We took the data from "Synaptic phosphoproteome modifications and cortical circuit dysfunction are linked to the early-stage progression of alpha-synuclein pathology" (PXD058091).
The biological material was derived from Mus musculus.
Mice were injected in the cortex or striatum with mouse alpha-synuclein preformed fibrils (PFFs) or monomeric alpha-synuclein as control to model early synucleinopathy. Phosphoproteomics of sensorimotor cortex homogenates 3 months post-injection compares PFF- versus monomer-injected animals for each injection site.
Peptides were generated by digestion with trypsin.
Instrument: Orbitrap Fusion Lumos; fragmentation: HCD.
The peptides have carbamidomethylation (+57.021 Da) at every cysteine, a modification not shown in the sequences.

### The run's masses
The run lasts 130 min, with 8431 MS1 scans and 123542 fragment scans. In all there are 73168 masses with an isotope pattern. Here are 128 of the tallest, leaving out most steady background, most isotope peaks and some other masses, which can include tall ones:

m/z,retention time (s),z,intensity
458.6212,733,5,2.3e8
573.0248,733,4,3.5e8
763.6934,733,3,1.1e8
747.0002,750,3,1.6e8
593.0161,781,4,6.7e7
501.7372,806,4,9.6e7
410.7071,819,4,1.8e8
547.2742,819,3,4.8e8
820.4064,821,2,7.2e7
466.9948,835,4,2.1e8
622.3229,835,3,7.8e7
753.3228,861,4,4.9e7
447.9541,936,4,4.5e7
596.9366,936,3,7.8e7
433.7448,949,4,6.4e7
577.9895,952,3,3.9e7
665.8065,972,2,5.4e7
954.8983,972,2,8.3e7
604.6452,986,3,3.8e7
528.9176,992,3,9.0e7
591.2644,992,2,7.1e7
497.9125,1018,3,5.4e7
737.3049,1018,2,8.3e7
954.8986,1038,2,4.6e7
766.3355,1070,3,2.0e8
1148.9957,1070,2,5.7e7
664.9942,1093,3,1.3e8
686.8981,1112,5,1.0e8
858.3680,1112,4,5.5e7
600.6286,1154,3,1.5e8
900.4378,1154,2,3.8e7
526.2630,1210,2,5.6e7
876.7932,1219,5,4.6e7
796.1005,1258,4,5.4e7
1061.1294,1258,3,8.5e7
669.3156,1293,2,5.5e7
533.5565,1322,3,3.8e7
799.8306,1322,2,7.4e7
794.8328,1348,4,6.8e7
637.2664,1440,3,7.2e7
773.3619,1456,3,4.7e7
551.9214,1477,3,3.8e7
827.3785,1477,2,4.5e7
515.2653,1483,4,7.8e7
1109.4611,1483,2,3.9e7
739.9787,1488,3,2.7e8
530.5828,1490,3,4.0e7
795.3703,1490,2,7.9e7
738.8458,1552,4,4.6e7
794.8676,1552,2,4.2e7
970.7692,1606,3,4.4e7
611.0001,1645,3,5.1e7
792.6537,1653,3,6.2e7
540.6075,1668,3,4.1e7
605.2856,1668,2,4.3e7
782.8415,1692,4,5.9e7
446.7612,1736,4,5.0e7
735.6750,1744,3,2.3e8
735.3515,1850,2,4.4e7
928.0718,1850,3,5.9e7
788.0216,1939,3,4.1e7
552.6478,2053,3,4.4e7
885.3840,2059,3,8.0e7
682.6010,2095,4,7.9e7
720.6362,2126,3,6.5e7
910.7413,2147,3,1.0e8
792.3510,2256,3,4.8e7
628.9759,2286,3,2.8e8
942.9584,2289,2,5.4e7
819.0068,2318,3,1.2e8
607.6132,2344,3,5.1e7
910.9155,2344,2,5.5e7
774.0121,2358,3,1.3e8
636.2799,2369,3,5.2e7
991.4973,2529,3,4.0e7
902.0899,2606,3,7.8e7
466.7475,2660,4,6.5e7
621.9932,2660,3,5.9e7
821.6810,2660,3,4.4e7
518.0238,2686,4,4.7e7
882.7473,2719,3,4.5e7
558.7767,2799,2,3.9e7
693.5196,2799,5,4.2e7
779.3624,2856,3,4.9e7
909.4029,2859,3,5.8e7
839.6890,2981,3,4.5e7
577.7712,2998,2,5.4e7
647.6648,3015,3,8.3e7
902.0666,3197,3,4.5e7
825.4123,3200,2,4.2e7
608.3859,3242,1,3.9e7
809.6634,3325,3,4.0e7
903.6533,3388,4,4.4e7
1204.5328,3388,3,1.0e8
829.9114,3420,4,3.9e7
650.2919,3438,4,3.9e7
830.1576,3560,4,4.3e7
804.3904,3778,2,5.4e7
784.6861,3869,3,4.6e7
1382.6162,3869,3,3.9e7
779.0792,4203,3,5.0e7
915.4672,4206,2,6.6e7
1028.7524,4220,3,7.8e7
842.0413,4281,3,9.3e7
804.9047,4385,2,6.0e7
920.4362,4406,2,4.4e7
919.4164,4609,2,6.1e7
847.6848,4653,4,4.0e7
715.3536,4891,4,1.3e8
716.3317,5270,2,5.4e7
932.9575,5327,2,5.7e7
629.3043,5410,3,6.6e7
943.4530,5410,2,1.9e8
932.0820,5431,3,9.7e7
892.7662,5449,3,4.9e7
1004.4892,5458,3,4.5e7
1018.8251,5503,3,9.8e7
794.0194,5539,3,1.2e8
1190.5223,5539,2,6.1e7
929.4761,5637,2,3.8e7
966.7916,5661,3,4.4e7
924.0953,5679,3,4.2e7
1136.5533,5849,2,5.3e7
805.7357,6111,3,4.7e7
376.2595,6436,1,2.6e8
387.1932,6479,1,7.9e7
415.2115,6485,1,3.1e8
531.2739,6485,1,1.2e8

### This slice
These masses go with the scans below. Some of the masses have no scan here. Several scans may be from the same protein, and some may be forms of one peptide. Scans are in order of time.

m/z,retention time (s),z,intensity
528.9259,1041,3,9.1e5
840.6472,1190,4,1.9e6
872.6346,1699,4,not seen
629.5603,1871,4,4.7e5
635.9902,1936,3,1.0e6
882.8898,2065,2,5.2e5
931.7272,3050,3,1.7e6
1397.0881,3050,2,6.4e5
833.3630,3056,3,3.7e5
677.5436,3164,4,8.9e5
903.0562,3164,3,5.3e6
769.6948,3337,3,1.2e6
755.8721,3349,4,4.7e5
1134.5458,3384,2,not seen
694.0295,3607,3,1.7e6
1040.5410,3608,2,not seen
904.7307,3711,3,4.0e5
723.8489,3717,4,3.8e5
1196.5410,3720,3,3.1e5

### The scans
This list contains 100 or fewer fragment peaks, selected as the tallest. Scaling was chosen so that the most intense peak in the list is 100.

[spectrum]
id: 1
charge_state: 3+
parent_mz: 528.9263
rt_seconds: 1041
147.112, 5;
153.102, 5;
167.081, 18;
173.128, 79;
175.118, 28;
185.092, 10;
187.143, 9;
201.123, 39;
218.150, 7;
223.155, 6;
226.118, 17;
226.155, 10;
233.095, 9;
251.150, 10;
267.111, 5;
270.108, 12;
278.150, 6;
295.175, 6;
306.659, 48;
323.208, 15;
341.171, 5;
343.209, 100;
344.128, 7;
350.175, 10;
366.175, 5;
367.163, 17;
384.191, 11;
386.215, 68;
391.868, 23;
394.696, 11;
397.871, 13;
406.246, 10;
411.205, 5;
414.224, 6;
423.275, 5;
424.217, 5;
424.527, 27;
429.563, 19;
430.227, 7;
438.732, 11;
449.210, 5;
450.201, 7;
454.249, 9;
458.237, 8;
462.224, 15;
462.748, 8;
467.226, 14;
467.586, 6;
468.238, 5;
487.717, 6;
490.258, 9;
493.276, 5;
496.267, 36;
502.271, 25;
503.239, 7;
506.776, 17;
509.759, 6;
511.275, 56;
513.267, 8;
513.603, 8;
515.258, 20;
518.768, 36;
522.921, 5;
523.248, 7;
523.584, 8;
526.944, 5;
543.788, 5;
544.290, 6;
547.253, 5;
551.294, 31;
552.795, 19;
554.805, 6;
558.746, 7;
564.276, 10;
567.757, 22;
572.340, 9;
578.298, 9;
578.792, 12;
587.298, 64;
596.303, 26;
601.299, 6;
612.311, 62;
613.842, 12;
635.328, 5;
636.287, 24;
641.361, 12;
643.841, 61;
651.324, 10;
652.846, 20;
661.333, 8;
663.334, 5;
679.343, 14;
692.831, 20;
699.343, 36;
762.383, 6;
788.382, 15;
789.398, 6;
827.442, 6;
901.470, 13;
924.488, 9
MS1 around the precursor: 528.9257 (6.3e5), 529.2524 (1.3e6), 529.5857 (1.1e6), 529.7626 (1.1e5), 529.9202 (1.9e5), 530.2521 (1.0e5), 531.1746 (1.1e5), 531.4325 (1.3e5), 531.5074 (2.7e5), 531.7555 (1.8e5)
Top candidate: SLLHEQPRGT[+79.9663]PNR
Confidence: 99%
Protein: Kelch-like protein 22 (Klhl22, Q99JN2)
What each peak is: a2 (173.128) | y1 (175.118) | b2 (201.123) | y3 (386.215) | b7-NH3^2+ (394.696) | y10^3+ (424.527) | y8-H3PO4^2+ (454.249) | y11^3+ (462.224) | internal-LLHE (493.276) | parent-H3PO4^3+ (496.267) | y8^2+ (503.239) | y9-H3PO4^2+ (518.768) | parent-H2O^3+ (522.921) | parent-NH3^3+ (523.248) | parent-NH3^3+ iso1 (523.584) | b10-H3PO4^2+ (551.294) | y9-H2O^2+ (558.746) | y9^2+ (567.757) | y10-H3PO4^2+ (587.298) | y10^2+ (636.287) | y11-H3PO4^2+ (643.841) | y11^2+ (692.831) | b7-NH3 (788.382)

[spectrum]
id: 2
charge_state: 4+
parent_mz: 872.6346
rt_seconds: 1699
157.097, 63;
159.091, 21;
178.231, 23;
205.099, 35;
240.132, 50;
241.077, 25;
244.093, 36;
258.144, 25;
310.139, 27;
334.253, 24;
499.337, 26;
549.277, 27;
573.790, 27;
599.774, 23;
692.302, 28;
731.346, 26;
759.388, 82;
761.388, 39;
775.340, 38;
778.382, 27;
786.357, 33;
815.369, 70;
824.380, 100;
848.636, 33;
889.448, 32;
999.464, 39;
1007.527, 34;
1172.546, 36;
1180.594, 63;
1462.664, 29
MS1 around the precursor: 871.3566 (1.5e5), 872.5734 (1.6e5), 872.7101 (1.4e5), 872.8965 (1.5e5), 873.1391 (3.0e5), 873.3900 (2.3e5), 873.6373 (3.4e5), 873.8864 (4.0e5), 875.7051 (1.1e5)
Top candidate: unassigned

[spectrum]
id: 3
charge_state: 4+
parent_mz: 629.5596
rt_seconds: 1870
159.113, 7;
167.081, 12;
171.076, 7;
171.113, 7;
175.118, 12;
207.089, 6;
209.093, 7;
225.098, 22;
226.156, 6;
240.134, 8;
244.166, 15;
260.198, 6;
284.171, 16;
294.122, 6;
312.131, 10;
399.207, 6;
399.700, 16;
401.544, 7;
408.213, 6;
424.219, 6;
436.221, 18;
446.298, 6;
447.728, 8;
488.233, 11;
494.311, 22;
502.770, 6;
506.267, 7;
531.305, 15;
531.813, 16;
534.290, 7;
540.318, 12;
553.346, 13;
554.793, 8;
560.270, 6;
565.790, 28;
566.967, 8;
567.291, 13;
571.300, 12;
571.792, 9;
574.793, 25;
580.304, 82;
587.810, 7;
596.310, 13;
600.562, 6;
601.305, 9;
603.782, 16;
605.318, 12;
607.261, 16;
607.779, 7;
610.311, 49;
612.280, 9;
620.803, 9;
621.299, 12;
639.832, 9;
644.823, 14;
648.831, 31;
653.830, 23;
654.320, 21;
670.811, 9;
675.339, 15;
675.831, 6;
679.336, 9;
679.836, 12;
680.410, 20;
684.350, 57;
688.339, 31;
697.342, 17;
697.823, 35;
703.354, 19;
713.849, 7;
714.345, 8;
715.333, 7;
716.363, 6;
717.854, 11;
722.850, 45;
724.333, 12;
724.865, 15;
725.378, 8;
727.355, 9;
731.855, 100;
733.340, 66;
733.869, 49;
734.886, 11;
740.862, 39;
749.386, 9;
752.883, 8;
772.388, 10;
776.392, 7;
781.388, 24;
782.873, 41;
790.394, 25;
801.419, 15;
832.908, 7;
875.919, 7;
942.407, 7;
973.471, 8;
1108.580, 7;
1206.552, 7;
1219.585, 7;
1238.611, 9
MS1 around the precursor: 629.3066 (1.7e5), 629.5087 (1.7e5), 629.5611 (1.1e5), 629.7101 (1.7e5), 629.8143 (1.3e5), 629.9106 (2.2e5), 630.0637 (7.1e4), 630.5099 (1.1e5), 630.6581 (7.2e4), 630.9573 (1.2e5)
Top candidate: QKHSAPS[+79.9663]PPVSVGSEEHPHSVLK with an M+1 precursor
Confidence: 45%
Other contenders: QKHS[+79.9663]APSPPVSVGSEEHPHSVLK with an M+1 precursor (confidence 15%); anything else (confidence 40%)
Same sequence; the site is what is uncertain.
Protein: Purine-rich element-binding protein gamma (Purg, Q8R4E6), if the peptide is right
What each peak is for the leading candidate: b2-NH3 (240.134) | y2 (260.198) | b8-H3PO4^2+ (408.213) | y4 (446.298) | b10-H3PO4^2+ (506.267) | y16^3+ (566.967) | y11-H2O^2+ (601.305) | y11^2+ (610.311) | b17^3+ (612.280) | y6 (680.410) | y13^2+ (703.354) | y14^2+ (752.883) | y15^2+ (801.419) | y18-NH3^2+ (973.471) | y11 (1219.585)

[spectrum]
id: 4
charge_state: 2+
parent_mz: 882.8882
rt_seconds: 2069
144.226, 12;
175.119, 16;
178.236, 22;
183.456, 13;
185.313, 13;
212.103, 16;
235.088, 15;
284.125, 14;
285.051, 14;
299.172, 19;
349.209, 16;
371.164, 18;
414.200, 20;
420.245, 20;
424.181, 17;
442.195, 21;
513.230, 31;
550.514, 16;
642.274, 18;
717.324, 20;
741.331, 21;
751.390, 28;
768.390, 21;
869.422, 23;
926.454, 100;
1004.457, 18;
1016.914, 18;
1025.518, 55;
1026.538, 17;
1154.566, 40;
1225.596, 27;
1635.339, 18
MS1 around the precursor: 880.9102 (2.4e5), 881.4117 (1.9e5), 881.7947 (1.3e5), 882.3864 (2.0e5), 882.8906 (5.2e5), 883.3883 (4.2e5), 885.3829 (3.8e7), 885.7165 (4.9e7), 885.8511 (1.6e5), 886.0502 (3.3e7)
Top candidate: DSVS[+79.9663]AAEVGTGQYATTK
Confidence: 60%
Other contenders: DS[+79.9663]VSAAEVGTGQYATTK (confidence 40%)
Same sequence; the site is what is uncertain.
Protein: Band 4.1-like protein 3 (Epb41l3, Q9WV92)
What each peak is for the leading candidate: b3-H2O (284.125) | y3 (349.209) | y4 (420.245) | b5-H3PO4 (442.195) | b6-H3PO4 (513.230) | b7-H3PO4 (642.274) | b8-H3PO4 (741.331) | y7 (768.390) | y8 (869.422) | y9 (926.454) | y10 (1025.518) | y11 (1154.566) | y12 (1225.596)

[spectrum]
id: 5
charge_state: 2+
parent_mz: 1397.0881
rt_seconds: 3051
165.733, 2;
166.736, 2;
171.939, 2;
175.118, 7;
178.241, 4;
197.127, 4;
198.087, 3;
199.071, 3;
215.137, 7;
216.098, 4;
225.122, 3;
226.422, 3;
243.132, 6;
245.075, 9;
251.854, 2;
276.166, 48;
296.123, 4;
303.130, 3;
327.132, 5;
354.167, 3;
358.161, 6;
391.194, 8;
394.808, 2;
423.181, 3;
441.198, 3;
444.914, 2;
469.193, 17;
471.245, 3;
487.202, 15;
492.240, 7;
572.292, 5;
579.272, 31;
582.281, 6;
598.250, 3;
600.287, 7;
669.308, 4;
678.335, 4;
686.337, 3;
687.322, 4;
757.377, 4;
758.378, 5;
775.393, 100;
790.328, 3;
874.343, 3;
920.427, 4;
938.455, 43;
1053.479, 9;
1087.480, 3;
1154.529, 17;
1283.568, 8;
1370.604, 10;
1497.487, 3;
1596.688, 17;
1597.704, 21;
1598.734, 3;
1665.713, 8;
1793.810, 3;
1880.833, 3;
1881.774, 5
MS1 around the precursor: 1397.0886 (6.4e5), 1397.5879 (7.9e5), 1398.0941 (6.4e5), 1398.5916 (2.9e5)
Top candidate: EIEDLSQSQS[+79.9663]PESETDYPVSTDTR
Confidence: 95%
Other contenders: EIEDLSQS[+79.9663]QSPESETDYPVSTDTR (confidence 5%)
Same sequence; the site is what is uncertain.
Protein: Neurobeachin (Nbea, Q9EPN1)
What each peak is for the leading candidate: y1 (175.118) | internal-PV (197.127) | internal-SQ-H2O (198.087) | a2 (215.137) | internal-SQ (216.098) | b2-H2O (225.122) | b2 (243.132) | internal-ED (245.075) | y2 (276.166) | internal-SQS (303.130) | b3-H2O (354.167) | internal-IED (358.161) | y3 (391.194) | b4-H2O (469.193) | internal-IEDL (471.245) | b4 (487.202) | y4 (492.240) | a5 (572.292) | y5 (579.272) | b5-H2O (582.281) | b5 (600.287) | b6-H2O (669.308) | y6 (678.335) | b6 (687.322) | y7-H2O (757.377) | y7 (775.393) | y8 (938.455) | y9 (1053.479) | y10 (1154.529) | y11 (1283.568) | y12 (1370.604) | y14 (1596.688) | y14 iso1 (1597.704) | y15-H3PO4 (1665.713)

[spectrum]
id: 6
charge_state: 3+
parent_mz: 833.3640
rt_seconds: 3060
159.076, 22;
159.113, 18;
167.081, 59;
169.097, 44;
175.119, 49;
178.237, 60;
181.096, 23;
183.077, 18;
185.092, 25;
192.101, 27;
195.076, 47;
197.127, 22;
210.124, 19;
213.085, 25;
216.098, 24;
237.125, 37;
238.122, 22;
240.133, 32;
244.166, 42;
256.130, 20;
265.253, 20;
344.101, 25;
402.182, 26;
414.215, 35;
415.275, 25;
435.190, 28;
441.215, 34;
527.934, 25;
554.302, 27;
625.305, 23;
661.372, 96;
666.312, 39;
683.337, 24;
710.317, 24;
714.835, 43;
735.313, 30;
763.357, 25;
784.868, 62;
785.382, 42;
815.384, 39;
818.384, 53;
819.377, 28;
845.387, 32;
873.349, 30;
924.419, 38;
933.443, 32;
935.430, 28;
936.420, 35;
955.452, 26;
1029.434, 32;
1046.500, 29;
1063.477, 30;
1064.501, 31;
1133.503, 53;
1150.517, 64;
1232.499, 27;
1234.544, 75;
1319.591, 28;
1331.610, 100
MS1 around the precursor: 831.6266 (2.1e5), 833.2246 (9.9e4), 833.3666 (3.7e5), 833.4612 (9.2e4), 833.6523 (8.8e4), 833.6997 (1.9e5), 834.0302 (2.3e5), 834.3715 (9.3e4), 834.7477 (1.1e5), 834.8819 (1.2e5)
Top candidate: YT[+79.9663]MSRSLDGASVSENHEIYMK
Confidence: 55%
Other contenders: YTMS[+79.9663]RSLDGASVSENHEIYMK (confidence 20%); YTMSRS[+79.9663]LDGASVSENHEIYMK (confidence 15%)
Same sequence; the site is what is uncertain.
Protein: Band 4.1-like protein 3 (Epb41l3, Q9WV92)
What each peak is for the leading candidate: internal-GAS (216.098) | y3 (441.215) | y4 (554.302) | y10^2+ (625.305) | y5-NH3 (666.312) | y5 (683.337) | b8-H3PO4 (936.420) | b18^2+ (1029.434) | y8 (1063.477) | b10-H3PO4 (1064.501) | y9-NH3 (1133.503) | y9 (1150.517) | y11-NH3 (1319.591)

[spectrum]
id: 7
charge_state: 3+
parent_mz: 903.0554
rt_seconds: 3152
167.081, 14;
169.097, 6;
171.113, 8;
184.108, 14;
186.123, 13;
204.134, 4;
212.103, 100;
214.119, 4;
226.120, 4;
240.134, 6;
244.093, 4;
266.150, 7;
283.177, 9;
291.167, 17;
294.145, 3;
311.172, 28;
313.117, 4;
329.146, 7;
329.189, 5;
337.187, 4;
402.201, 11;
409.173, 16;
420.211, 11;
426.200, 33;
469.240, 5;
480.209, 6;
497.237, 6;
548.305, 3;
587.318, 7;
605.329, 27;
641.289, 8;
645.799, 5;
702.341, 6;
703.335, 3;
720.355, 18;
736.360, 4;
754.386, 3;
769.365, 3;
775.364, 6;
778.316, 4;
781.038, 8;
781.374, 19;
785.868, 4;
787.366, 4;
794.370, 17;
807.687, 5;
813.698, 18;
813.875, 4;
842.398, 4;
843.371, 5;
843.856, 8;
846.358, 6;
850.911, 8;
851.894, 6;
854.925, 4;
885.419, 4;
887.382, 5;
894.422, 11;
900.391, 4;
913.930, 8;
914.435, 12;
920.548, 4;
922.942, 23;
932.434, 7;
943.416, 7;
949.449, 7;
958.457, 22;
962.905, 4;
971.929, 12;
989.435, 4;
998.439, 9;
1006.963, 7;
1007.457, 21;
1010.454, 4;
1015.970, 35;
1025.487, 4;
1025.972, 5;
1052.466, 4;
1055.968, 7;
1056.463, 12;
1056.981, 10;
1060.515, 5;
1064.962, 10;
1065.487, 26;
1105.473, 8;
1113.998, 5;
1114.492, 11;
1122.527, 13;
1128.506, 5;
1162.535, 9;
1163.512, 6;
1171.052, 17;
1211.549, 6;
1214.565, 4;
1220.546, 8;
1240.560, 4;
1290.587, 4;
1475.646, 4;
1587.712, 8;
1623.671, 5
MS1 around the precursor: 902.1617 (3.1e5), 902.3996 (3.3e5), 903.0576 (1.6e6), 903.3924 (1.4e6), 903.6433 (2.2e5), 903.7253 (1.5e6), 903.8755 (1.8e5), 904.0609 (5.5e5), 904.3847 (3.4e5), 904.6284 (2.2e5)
Top candidate: AVPNVDAGSIIS[+79.9663]DTERS[+79.9663]DDGKESGK
Confidence: 70%
Other contenders: AVPNVDAGSIIS[+79.9663]DT[+79.9663]ERSDDGKESGK (confidence 10%); AVPNVDAGS[+79.9663]IISDTERS[+79.9663]DDGKESGK (confidence 10%)
Same sequence; the site is what is uncertain.
Protein: Neurobeachin (Nbea, Q9EPN1)
What each peak is for the leading candidate: b2 (171.113) | y2-H2O (186.123) | y2 (204.134) | internal-DAG (244.093) | y3 (291.167) | internal-VPN (311.172) | internal-NVD (329.146) | y4-H2O (402.201) | y4 (420.211) | internal-PNVD (426.200) | internal-PNVDA (497.237) | y5 (548.305) | y6-H2O (587.318) | y6 (605.329) | y12-H3PO4^2+ (645.799) | y7-H2O (702.341) | y7-NH3 (703.335) | y7 (720.355) | b9-NH3 (794.370) | y23^3+ (846.358) | y17-H3PO4^2+ (943.416) | y18-H3PO4^2+ (971.929) | y10-H3PO4 (1060.515) | y20-H3PO4^2+ (1064.962) | y21-H3PO4^2+ (1114.492) | y12-H3PO4 (1290.587)

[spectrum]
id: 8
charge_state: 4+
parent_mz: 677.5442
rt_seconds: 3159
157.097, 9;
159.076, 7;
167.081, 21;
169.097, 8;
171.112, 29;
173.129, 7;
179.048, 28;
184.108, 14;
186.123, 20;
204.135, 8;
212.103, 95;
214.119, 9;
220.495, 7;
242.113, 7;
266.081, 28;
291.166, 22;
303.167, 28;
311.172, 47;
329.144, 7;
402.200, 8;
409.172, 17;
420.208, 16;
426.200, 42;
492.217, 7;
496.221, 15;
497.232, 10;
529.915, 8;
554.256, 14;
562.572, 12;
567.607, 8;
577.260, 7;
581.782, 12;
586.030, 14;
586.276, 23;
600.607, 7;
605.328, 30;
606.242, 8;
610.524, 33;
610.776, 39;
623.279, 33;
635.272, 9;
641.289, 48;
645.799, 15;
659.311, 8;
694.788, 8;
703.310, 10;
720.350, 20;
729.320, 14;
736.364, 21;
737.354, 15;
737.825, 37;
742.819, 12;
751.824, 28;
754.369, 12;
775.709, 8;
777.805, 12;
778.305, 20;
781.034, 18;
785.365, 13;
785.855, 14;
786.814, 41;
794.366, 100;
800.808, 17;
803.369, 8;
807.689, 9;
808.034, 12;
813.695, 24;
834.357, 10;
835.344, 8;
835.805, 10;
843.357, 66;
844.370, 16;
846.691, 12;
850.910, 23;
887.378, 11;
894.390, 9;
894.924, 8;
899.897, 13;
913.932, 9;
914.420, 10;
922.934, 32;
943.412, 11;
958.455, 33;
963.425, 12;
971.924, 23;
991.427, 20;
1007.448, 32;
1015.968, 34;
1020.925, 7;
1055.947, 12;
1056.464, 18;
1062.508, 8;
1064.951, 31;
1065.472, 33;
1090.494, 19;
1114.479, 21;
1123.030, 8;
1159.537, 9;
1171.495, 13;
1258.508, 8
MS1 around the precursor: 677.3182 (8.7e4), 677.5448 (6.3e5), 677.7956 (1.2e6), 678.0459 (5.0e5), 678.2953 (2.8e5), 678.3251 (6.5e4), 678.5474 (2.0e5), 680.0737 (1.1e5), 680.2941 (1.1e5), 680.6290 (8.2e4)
Top candidate: AVPNVDAGSIIS[+79.9663]DTERS[+79.9663]DDGKESGK
Confidence: 55%
Other contenders: AVPNVDAGSIIS[+79.9663]DT[+79.9663]ERSDDGKESGK (confidence 45%)
Same sequence; the site is what is uncertain.
Protein: Neurobeachin (Nbea, Q9EPN1)
What each peak is for the leading candidate: b2 (171.112) | y2-H2O (186.123) | y2 (204.135) | y3 (291.166) | y6^2+ (303.167) | internal-VPN (311.172) | internal-NVD (329.144) | y4-H2O (402.200) | y4 (420.208) | internal-PNVD (426.200) | internal-PNVDA (497.232) | internal-PNVDAG (554.256) | y6 (605.328) | y12-H3PO4^2+ (645.799) | y12^2+ (694.788) | y13-H3PO4^2+ (703.310) | y7 (720.350) | y14-H3PO4^2+ (786.814) | b9-NH3 (794.366) | b23^3+ (835.344) | y14^2+ (835.805) | y15-H3PO4^2+ (843.357) | y16-H3PO4^2+ (899.897) | y17-H3PO4^2+ (943.412) | y18-H3PO4^2+ (971.924) | y19-H3PO4^2+ (1007.448) | y18^2+ (1020.925) | y20-H3PO4^2+ (1064.951) | y21-H3PO4^2+ (1114.479) | y22-H3PO4^2+ (1171.495)

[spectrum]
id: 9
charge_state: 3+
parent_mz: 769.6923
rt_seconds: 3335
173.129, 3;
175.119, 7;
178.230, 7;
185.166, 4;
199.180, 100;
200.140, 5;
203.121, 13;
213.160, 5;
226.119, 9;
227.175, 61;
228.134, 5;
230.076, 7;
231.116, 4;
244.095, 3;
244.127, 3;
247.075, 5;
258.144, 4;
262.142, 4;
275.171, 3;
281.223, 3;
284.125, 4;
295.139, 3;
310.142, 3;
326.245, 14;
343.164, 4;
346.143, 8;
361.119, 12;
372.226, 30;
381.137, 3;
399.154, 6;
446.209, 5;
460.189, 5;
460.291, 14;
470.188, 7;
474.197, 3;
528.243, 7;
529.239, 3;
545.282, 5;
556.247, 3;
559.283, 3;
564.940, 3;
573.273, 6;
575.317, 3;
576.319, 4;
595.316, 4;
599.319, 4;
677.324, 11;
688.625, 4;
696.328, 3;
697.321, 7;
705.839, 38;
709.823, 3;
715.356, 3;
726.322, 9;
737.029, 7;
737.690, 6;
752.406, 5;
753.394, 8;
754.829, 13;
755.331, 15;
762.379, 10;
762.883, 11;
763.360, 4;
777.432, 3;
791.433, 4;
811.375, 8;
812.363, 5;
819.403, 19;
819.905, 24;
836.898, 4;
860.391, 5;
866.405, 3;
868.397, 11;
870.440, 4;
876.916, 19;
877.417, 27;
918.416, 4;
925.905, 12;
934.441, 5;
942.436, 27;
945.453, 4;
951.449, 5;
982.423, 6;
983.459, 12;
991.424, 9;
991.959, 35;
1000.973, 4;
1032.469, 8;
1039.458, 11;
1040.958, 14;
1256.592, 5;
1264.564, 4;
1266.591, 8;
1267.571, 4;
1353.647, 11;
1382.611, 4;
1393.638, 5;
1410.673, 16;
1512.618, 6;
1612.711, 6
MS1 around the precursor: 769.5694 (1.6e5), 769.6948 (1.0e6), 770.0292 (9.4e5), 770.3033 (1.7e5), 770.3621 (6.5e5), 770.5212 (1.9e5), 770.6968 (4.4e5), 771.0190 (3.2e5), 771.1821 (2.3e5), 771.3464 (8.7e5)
Top candidate: LIVMDNLGPEQERDTGS[+79.9663]PQK
Confidence: 85%
Other contenders: LIVMDNLGPEQERDT[+79.9663]GSPQK (confidence 15%)
Same sequence; the site is what is uncertain.
Protein: a variant or close relative of Signal-induced proliferation-associated 1-like protein 3 (Sipa1l3, G3X9J0)
What each peak is for the leading candidate: internal-IV-CO (185.166) | a2 (199.180) | internal-NL-CO (200.140) | internal-VM-CO (203.121) | internal-IV (213.160) | internal-PQ (226.119) | b2 (227.175) | internal-NL (228.134) | internal-DN (230.076) | internal-VM (231.116) | internal-MD (247.075) | y2-NH3 (258.144) | y2 (275.171) | internal-GPE (284.125) | b3 (326.245) | internal-DNL (343.164) | internal-VMD (346.143) | internal-MDN (361.119) | y3 (372.226) | internal-VMDN (460.189) | internal-QERD (529.239) | y6-H3PO4 (599.319) | y12-H3PO4^2+ (677.324) | y13-H3PO4^2+ (705.839) | y12^2+ (726.322) | parent-H3PO4^3+ (737.029) | y13^2+ (754.829) | internal-PEQERD (755.331) | y14-H3PO4^2+ (762.379) | y14-H3PO4^2+ iso1 (762.883) | y14^2+ (811.375) | y15-H3PO4^2+ (819.403) | y15-H3PO4^2+ iso1 (819.905) | y15^2+ (868.397) | y8-H3PO4 (870.440) | y16-H3PO4^2+ (876.916) | y16-H3PO4^2+ iso1 (877.417) | y16^2+ (925.905) | y17-H3PO4^2+ (942.436) | y17-H2O^2+ (982.423) | y17^2+ (991.424) | y18-H3PO4^2+ (991.959) | y18^2+ (1040.958) | y11-H3PO4 (1256.592) | y12-H3PO4 (1353.647) | y13-H3PO4 (1410.673)

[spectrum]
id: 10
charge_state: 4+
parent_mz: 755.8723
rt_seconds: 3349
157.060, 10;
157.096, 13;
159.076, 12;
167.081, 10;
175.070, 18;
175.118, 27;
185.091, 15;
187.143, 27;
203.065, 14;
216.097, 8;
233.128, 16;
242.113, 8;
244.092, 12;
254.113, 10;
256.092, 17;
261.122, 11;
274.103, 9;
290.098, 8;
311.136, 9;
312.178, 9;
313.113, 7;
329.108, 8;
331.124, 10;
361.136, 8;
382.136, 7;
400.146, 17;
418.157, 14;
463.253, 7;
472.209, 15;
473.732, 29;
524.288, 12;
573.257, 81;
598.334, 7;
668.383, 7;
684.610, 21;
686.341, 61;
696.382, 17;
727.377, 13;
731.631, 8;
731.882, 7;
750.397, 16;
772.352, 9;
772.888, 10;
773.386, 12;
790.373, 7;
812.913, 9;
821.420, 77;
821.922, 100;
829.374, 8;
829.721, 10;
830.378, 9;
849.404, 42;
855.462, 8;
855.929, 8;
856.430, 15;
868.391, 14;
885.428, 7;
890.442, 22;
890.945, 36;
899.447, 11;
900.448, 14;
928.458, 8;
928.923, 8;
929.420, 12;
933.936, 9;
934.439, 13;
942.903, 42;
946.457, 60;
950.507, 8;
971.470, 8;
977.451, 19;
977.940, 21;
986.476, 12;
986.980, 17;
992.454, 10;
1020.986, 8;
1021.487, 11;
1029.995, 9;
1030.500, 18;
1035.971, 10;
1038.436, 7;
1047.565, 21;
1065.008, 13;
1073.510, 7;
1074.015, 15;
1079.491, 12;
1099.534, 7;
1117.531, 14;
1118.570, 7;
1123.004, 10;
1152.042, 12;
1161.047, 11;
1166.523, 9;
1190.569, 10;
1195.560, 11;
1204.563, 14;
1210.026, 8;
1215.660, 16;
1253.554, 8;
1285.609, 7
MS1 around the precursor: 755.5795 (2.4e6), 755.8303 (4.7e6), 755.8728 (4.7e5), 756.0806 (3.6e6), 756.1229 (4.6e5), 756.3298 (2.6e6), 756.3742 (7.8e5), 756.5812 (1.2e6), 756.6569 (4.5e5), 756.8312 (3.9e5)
Top candidate: KS[+79.9663]QESLTEHPSEMLKPAPSISSISQTK
Confidence: 40%
Other contenders: KSQES[+79.9663]LTEHPSEMLKPAPSISSISQTK (confidence 35%); KSQESLT[+79.9663]EHPSEMLKPAPSISSISQTK (confidence 10%); anything else (confidence 15%)
Same sequence; the site is what is uncertain.
Protein: Neurobeachin (Nbea, Q9EPN1)
What each peak is for the leading candidate: y4 (463.253) | y10^2+ (524.288) | y7 (750.397) | b14-H3PO4^2+ (790.373) | b8-H3PO4 (885.428) | y9 (950.507) | b18-H3PO4^2+ (986.980) | b19-H3PO4^2+ (1030.500) | b18^2+ (1035.971) | y10 (1047.565) | b19^2+ (1079.491) | y12 (1215.660)

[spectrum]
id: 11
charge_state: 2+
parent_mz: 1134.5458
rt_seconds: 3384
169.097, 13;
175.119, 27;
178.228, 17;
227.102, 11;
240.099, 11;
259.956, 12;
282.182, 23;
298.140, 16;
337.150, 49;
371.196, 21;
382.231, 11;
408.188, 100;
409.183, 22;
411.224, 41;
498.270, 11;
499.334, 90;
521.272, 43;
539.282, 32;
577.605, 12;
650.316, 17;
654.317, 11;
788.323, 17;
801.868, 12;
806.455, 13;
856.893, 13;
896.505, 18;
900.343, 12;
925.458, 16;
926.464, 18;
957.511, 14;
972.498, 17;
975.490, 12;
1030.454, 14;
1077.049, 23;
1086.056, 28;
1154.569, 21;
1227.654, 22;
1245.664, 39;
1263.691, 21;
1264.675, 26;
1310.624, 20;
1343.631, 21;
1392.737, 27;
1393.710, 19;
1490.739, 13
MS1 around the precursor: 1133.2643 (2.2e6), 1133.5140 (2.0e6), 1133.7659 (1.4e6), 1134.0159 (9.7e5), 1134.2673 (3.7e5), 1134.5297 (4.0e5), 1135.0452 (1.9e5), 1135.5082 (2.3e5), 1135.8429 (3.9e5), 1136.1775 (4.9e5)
Top candidate: [-17.0265]-QQPALEQFPEAAAHST[+79.9663]PVKR
Confidence: 75%
Other contenders: [-17.0265]-QQPALEQFPEAAAHS[+79.9663]TPVKR (confidence 20%)
Same sequence; the site is what is uncertain.
Protein: Band 4.1-like protein 3 (Epb41l3, Q9WV92)
What each peak is for the leading candidate: internal-PA (169.097) | y1 (175.119) | internal-PE (227.102) | b2 (240.099) | internal-PAL (282.182) | internal-PEA (298.140) | b3 (337.150) | b4 (408.188) | internal-PALE (411.224) | y4 (499.334) | b5 (521.272) | internal-PALEQ (539.282) | b6 (650.316) | y7-H3PO4 (806.455) | y8 (975.490) | y12-H3PO4 (1245.664) | y12 (1343.631) | y13-H3PO4 (1392.737) | y13 (1490.739)

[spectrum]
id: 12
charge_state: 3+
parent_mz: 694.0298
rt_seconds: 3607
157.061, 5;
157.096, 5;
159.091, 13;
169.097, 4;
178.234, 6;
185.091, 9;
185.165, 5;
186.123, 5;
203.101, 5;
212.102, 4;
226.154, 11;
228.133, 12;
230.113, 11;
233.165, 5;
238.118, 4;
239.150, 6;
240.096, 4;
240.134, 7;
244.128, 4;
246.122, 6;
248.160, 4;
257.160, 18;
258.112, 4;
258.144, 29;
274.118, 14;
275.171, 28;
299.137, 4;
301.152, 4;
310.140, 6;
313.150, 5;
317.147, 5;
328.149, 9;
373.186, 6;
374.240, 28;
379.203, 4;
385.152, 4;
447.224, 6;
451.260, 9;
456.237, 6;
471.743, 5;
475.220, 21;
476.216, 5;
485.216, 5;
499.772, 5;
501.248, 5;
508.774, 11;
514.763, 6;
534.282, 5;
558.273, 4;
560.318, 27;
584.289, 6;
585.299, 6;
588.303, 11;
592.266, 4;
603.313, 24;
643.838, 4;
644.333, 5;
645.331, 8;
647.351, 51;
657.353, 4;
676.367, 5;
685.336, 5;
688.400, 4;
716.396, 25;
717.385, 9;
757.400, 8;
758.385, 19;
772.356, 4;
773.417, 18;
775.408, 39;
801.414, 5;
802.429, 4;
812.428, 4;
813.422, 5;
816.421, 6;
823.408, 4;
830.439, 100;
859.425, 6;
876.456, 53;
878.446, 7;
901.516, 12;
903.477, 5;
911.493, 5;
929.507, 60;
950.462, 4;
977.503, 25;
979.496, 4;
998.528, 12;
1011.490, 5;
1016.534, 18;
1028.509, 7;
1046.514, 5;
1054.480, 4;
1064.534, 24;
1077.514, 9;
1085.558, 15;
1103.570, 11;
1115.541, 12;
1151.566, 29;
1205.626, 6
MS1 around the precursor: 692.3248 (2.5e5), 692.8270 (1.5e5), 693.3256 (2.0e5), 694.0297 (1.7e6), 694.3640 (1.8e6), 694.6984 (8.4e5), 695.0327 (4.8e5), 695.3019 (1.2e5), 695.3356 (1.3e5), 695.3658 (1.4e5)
Top candidate: KPTEFIGGVSSTTQSWVQK
Confidence: 99%
Protein: Band 4.1-like protein 3 (Epb41l3, Q9WV92)
What each peak is: internal-GV (157.096) | immonium W (159.091) | internal-TT-H2O (185.091) | internal-TT (203.101) | internal-TQ-H2O (212.102) | b2 (226.154) | internal-VQ (228.133) | internal-TQ (230.113) | internal-GVS (244.128) | internal-SW-CO (246.122) | y2-H2O (257.160) | y2-NH3 (258.144) | internal-SW (274.118) | y2 (275.171) | internal-TQS-H2O (299.137) | internal-GGVS (301.152) | internal-PTE-H2O (310.140) | internal-TQS (317.147) | internal-PTE (328.149) | internal-SWV (373.186) | y3 (374.240) | y6-H2O^2+ (379.203) | internal-EFIG (447.224) | internal-PTEF (475.220) | b10-H2O^2+ (499.772) | internal-QSWV (501.248) | b10^2+ (508.774) | y4 (560.318) | b5-H2O (585.299) | internal-PTEFI (588.303) | b5 (603.313) | b13-H2O^2+ (644.333) | y12-H2O^2+ (645.331) | y5 (647.351) | a6 (688.400) | b6 (716.396) | y6-H2O (757.400) | y6-NH3 (758.385) | b7 (773.417) | y6 (775.408) | b8-H2O (812.428) | b8 (830.439) | y7-NH3 (859.425) | y7 (876.456) | a9 (901.516) | b9-H2O (911.493) | b9 (929.507) | y8 (977.503) | b10-H2O (998.528) | b10 (1016.534) | y9 (1064.534) | b11-H2O (1085.558) | b11 (1103.570) | y10 (1151.566)

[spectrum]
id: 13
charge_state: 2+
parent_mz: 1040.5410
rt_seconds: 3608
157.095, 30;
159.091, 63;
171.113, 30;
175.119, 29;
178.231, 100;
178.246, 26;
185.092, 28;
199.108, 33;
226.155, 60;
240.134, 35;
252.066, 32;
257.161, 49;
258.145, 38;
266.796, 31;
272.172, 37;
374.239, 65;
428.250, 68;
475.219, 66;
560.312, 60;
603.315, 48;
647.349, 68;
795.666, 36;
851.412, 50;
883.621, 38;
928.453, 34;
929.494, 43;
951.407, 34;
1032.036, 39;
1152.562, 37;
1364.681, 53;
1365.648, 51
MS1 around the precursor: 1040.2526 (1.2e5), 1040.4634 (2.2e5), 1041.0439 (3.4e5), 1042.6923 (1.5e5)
The same neutral mass as scan 12, in a different charge state and at about the same time. Recurring here: that scan's b2, b5, b9, y3, y4 and y5.
Top candidate: KPTEFIGGVSSTTQSWVQK
Confidence: 90%
Protein: Band 4.1-like protein 3 (Epb41l3, Q9WV92)
What each peak is: immonium W (159.091) | b2 (226.155) | y2-H2O (257.161) | y2-NH3 (258.145) | y3 (374.239) | internal-PTEF (475.219) | y4 (560.312) | b5 (603.315) | y5 (647.349) | b9 (929.494) | parent-NH3^2+ (1032.036) | y13 (1364.681)

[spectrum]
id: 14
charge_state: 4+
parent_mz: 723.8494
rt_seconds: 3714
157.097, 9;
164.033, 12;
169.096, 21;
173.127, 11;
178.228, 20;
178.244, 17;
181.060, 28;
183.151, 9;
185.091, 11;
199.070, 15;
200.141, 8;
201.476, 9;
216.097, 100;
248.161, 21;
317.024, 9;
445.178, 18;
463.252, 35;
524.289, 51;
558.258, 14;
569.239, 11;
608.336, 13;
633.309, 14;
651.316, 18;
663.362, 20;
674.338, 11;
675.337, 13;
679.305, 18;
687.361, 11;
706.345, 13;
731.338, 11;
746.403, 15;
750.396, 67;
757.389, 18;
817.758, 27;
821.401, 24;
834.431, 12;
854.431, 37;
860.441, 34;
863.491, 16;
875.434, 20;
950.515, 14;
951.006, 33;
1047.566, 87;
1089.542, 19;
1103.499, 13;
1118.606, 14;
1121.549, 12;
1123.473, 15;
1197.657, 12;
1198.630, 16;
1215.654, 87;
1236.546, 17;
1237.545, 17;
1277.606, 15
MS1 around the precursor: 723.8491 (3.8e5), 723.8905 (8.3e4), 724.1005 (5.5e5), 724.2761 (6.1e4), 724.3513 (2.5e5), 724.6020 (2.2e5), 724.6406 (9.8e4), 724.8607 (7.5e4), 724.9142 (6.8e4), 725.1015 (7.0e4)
Top candidate: SQES[+79.9663]LTEHPSEMLKPAPSISSISQTK
Confidence: 65%
Other contenders: SQESLT[+79.9663]EHPSEMLKPAPSISSISQTK (confidence 20%); anything else (confidence 15%)
Same sequence; the site is what is uncertain.
Protein: Neurobeachin (Nbea, Q9EPN1)
What each peak is for the leading candidate: internal-PS-CO (157.097) | internal-PA (169.096) | internal-PS (185.091) | b2-NH3 (199.070) | b2 (216.097) | y2 (248.161) | internal-PSEM (445.178) | y4 (463.252) | y10^2+ (524.289) | internal-PSEML (558.258) | y12^2+ (608.336) | y6 (663.362) | y7 (750.396) | y8 (863.491) | y9 (950.515) | y18^2+ (951.006) | y10 (1047.566) | y11 (1118.606) | y12-H2O (1197.657) | y12-NH3 (1198.630) | y12 (1215.654)

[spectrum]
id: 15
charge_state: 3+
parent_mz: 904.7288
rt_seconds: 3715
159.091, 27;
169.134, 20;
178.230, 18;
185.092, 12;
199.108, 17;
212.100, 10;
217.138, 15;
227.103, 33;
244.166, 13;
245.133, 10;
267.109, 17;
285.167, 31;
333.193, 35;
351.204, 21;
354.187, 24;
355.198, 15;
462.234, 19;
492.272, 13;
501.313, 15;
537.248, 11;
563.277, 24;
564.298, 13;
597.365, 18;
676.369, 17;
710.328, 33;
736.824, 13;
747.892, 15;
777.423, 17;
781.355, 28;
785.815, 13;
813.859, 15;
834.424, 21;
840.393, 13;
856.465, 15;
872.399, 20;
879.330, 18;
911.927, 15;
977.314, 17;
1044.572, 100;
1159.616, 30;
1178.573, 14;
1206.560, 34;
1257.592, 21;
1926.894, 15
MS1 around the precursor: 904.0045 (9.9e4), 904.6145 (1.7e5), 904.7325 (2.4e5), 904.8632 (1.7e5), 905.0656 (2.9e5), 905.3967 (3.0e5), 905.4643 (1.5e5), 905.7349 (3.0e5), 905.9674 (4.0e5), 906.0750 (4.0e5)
Top candidate: RQS[+79.9663]S[+79.9663]TADAPEAQHEPGITITEWK
Confidence: 55%
Other contenders: RQS[+79.9663]ST[+79.9663]ADAPEAQHEPGITITEWK (confidence 25%); RQSS[+79.9663]T[+79.9663]ADAPEAQHEPGITITEWK (confidence 10%)
Same sequence; the site is what is uncertain.
Protein: Phosphorylase b kinase regulatory subunit beta (Phkb, Q7TSH2)
What each peak is for the leading candidate: immonium W (159.091) | b2 (285.167) | y2 (333.193) | b3-H3PO4 (354.187) | y3 (462.234) | y4 (563.277) | y5 (676.369) | y6 (777.423) | b14-H3PO4^2+ (785.815) | b8-H3PO4 (879.330) | b8 (977.314) | y9 (1044.572)

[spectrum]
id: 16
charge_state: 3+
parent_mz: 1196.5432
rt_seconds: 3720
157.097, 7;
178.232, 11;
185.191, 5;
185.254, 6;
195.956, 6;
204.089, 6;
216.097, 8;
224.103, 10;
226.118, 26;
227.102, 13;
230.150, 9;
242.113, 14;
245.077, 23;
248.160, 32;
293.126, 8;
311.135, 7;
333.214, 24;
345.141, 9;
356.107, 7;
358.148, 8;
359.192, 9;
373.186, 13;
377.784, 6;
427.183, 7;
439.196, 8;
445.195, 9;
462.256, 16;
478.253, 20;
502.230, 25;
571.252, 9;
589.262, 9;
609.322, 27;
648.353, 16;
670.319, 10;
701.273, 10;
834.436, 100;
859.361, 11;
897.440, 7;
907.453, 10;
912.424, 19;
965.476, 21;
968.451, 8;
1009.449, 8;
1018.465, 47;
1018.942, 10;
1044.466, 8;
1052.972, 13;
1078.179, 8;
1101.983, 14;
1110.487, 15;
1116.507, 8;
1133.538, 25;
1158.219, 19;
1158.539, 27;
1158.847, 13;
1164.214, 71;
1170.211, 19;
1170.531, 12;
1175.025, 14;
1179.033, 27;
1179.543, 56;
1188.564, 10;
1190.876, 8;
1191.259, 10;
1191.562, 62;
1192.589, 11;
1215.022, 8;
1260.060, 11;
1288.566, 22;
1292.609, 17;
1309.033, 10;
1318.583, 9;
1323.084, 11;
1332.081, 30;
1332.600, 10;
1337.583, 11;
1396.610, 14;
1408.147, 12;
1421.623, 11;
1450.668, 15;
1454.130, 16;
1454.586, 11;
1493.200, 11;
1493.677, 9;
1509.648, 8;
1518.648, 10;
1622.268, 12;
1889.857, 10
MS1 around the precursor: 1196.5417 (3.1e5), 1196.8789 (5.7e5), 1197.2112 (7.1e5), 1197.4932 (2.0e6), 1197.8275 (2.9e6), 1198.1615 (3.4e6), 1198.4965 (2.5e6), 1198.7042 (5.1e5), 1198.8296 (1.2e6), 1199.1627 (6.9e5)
Top candidate: DELSLEDSSRGES[+79.9663]PVTADVSRGSPECVGLTETK
Confidence: 45%
Other contenders: DELSLEDSSRGESPVTADVSRGS[+79.9663]PECVGLTETK (confidence 20%); DELSLEDS[+79.9663]SRGESPVTADVSRGSPECVGLTETK (confidence 5%); DELSLEDSSRGESPVTADVS[+79.9663]RGSPECVGLTETK (confidence 5%); anything else (confidence 25%)
Same sequence; the site is what is uncertain.
Protein: Stromal interaction molecule 2 (Stim2, P83093), if the peptide is right
What each peak is for the leading candidate: internal-GSP-H2O (224.103) | y2-H2O (230.150) | internal-GSP (242.113) | b2 (245.077) | y2 (248.160) | y3-H2O (359.192) | b4-H2O (427.183) | b4 (445.195) | y4 (478.253) | y6 (648.353) | y8 (907.453) | y10-NH3 (1116.507) | y10 (1133.538) | b23-H3PO4^2+ (1179.033) | y23-H3PO4^2+ (1179.543) | parent-NH3^3+ (1190.876) | b12 (1318.583) | b25-H2O^2+ (1332.081) | b27-H3PO4^2+ (1421.623) | y18-NH3 (1889.857)

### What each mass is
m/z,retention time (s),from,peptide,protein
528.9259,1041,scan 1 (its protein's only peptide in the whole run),SLLHEQPRGT[+79.9663]PNR,Klhl22 (rests on one peptide)
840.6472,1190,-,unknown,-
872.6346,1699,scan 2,unknown,-
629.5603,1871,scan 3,QKHSAPS[+79.9663]PPVSVGSEEHPHSVLK with an M+1 precursor (only a guess),"Purg, if the peptide is right"
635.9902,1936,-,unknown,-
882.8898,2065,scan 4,DSVS[+79.9663]AAEVGTGQYATTK (site uncertain),Epb41l3
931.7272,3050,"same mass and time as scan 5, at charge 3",EIEDLSQSQS[+79.9663]PESETDYPVSTDTR (site uncertain),Nbea
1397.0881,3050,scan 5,EIEDLSQSQS[+79.9663]PESETDYPVSTDTR (site uncertain),Nbea
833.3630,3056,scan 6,YT[+79.9663]MSRSLDGASVSENHEIYMK (site uncertain),Epb41l3
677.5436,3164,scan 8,AVPNVDAGSIIS[+79.9663]DTERS[+79.9663]DDGKESGK (site uncertain),Nbea
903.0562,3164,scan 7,AVPNVDAGSIIS[+79.9663]DTERS[+79.9663]DDGKESGK (site uncertain),Nbea
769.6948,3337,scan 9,LIVMDNLGPEQERDTGS[+79.9663]PQK (site uncertain),a variant or close relative of Sipa1l3
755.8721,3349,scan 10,KS[+79.9663]QESLTEHPSEMLKPAPSISSISQTK (site uncertain),Nbea
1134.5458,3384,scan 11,[-17.0265]-QQPALEQFPEAAAHST[+79.9663]PVKR (site uncertain),Epb41l3
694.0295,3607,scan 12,KPTEFIGGVSSTTQSWVQK,Epb41l3
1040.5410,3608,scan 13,KPTEFIGGVSSTTQSWVQK,Epb41l3
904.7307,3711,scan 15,RQS[+79.9663]S[+79.9663]TADAPEAQHEPGITITEWK (site uncertain),Phkb
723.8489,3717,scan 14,SQES[+79.9663]LTEHPSEMLKPAPSISSISQTK (site uncertain),Nbea
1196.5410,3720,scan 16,DELSLEDSSRGES[+79.9663]PVTADVSRGSPECVGLTETK (only a guess),"Stim2, if the peptide is right"

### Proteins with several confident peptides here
- Scans 4, 6, 11, 12 and 13: 4 peptides of Band 4.1-like protein 3 (Epb41l3, Q9WV92). These scans cover residues 49-68, 446-483 and 646-664 of its 929 residues.
- Scans 5, 7, 8, 10 and 14: 4 peptides of Neurobeachin (Nbea, Q9EPN1). These scans cover residues 992-1015, 1241-1265 and 1703-1729 of its 2936 residues.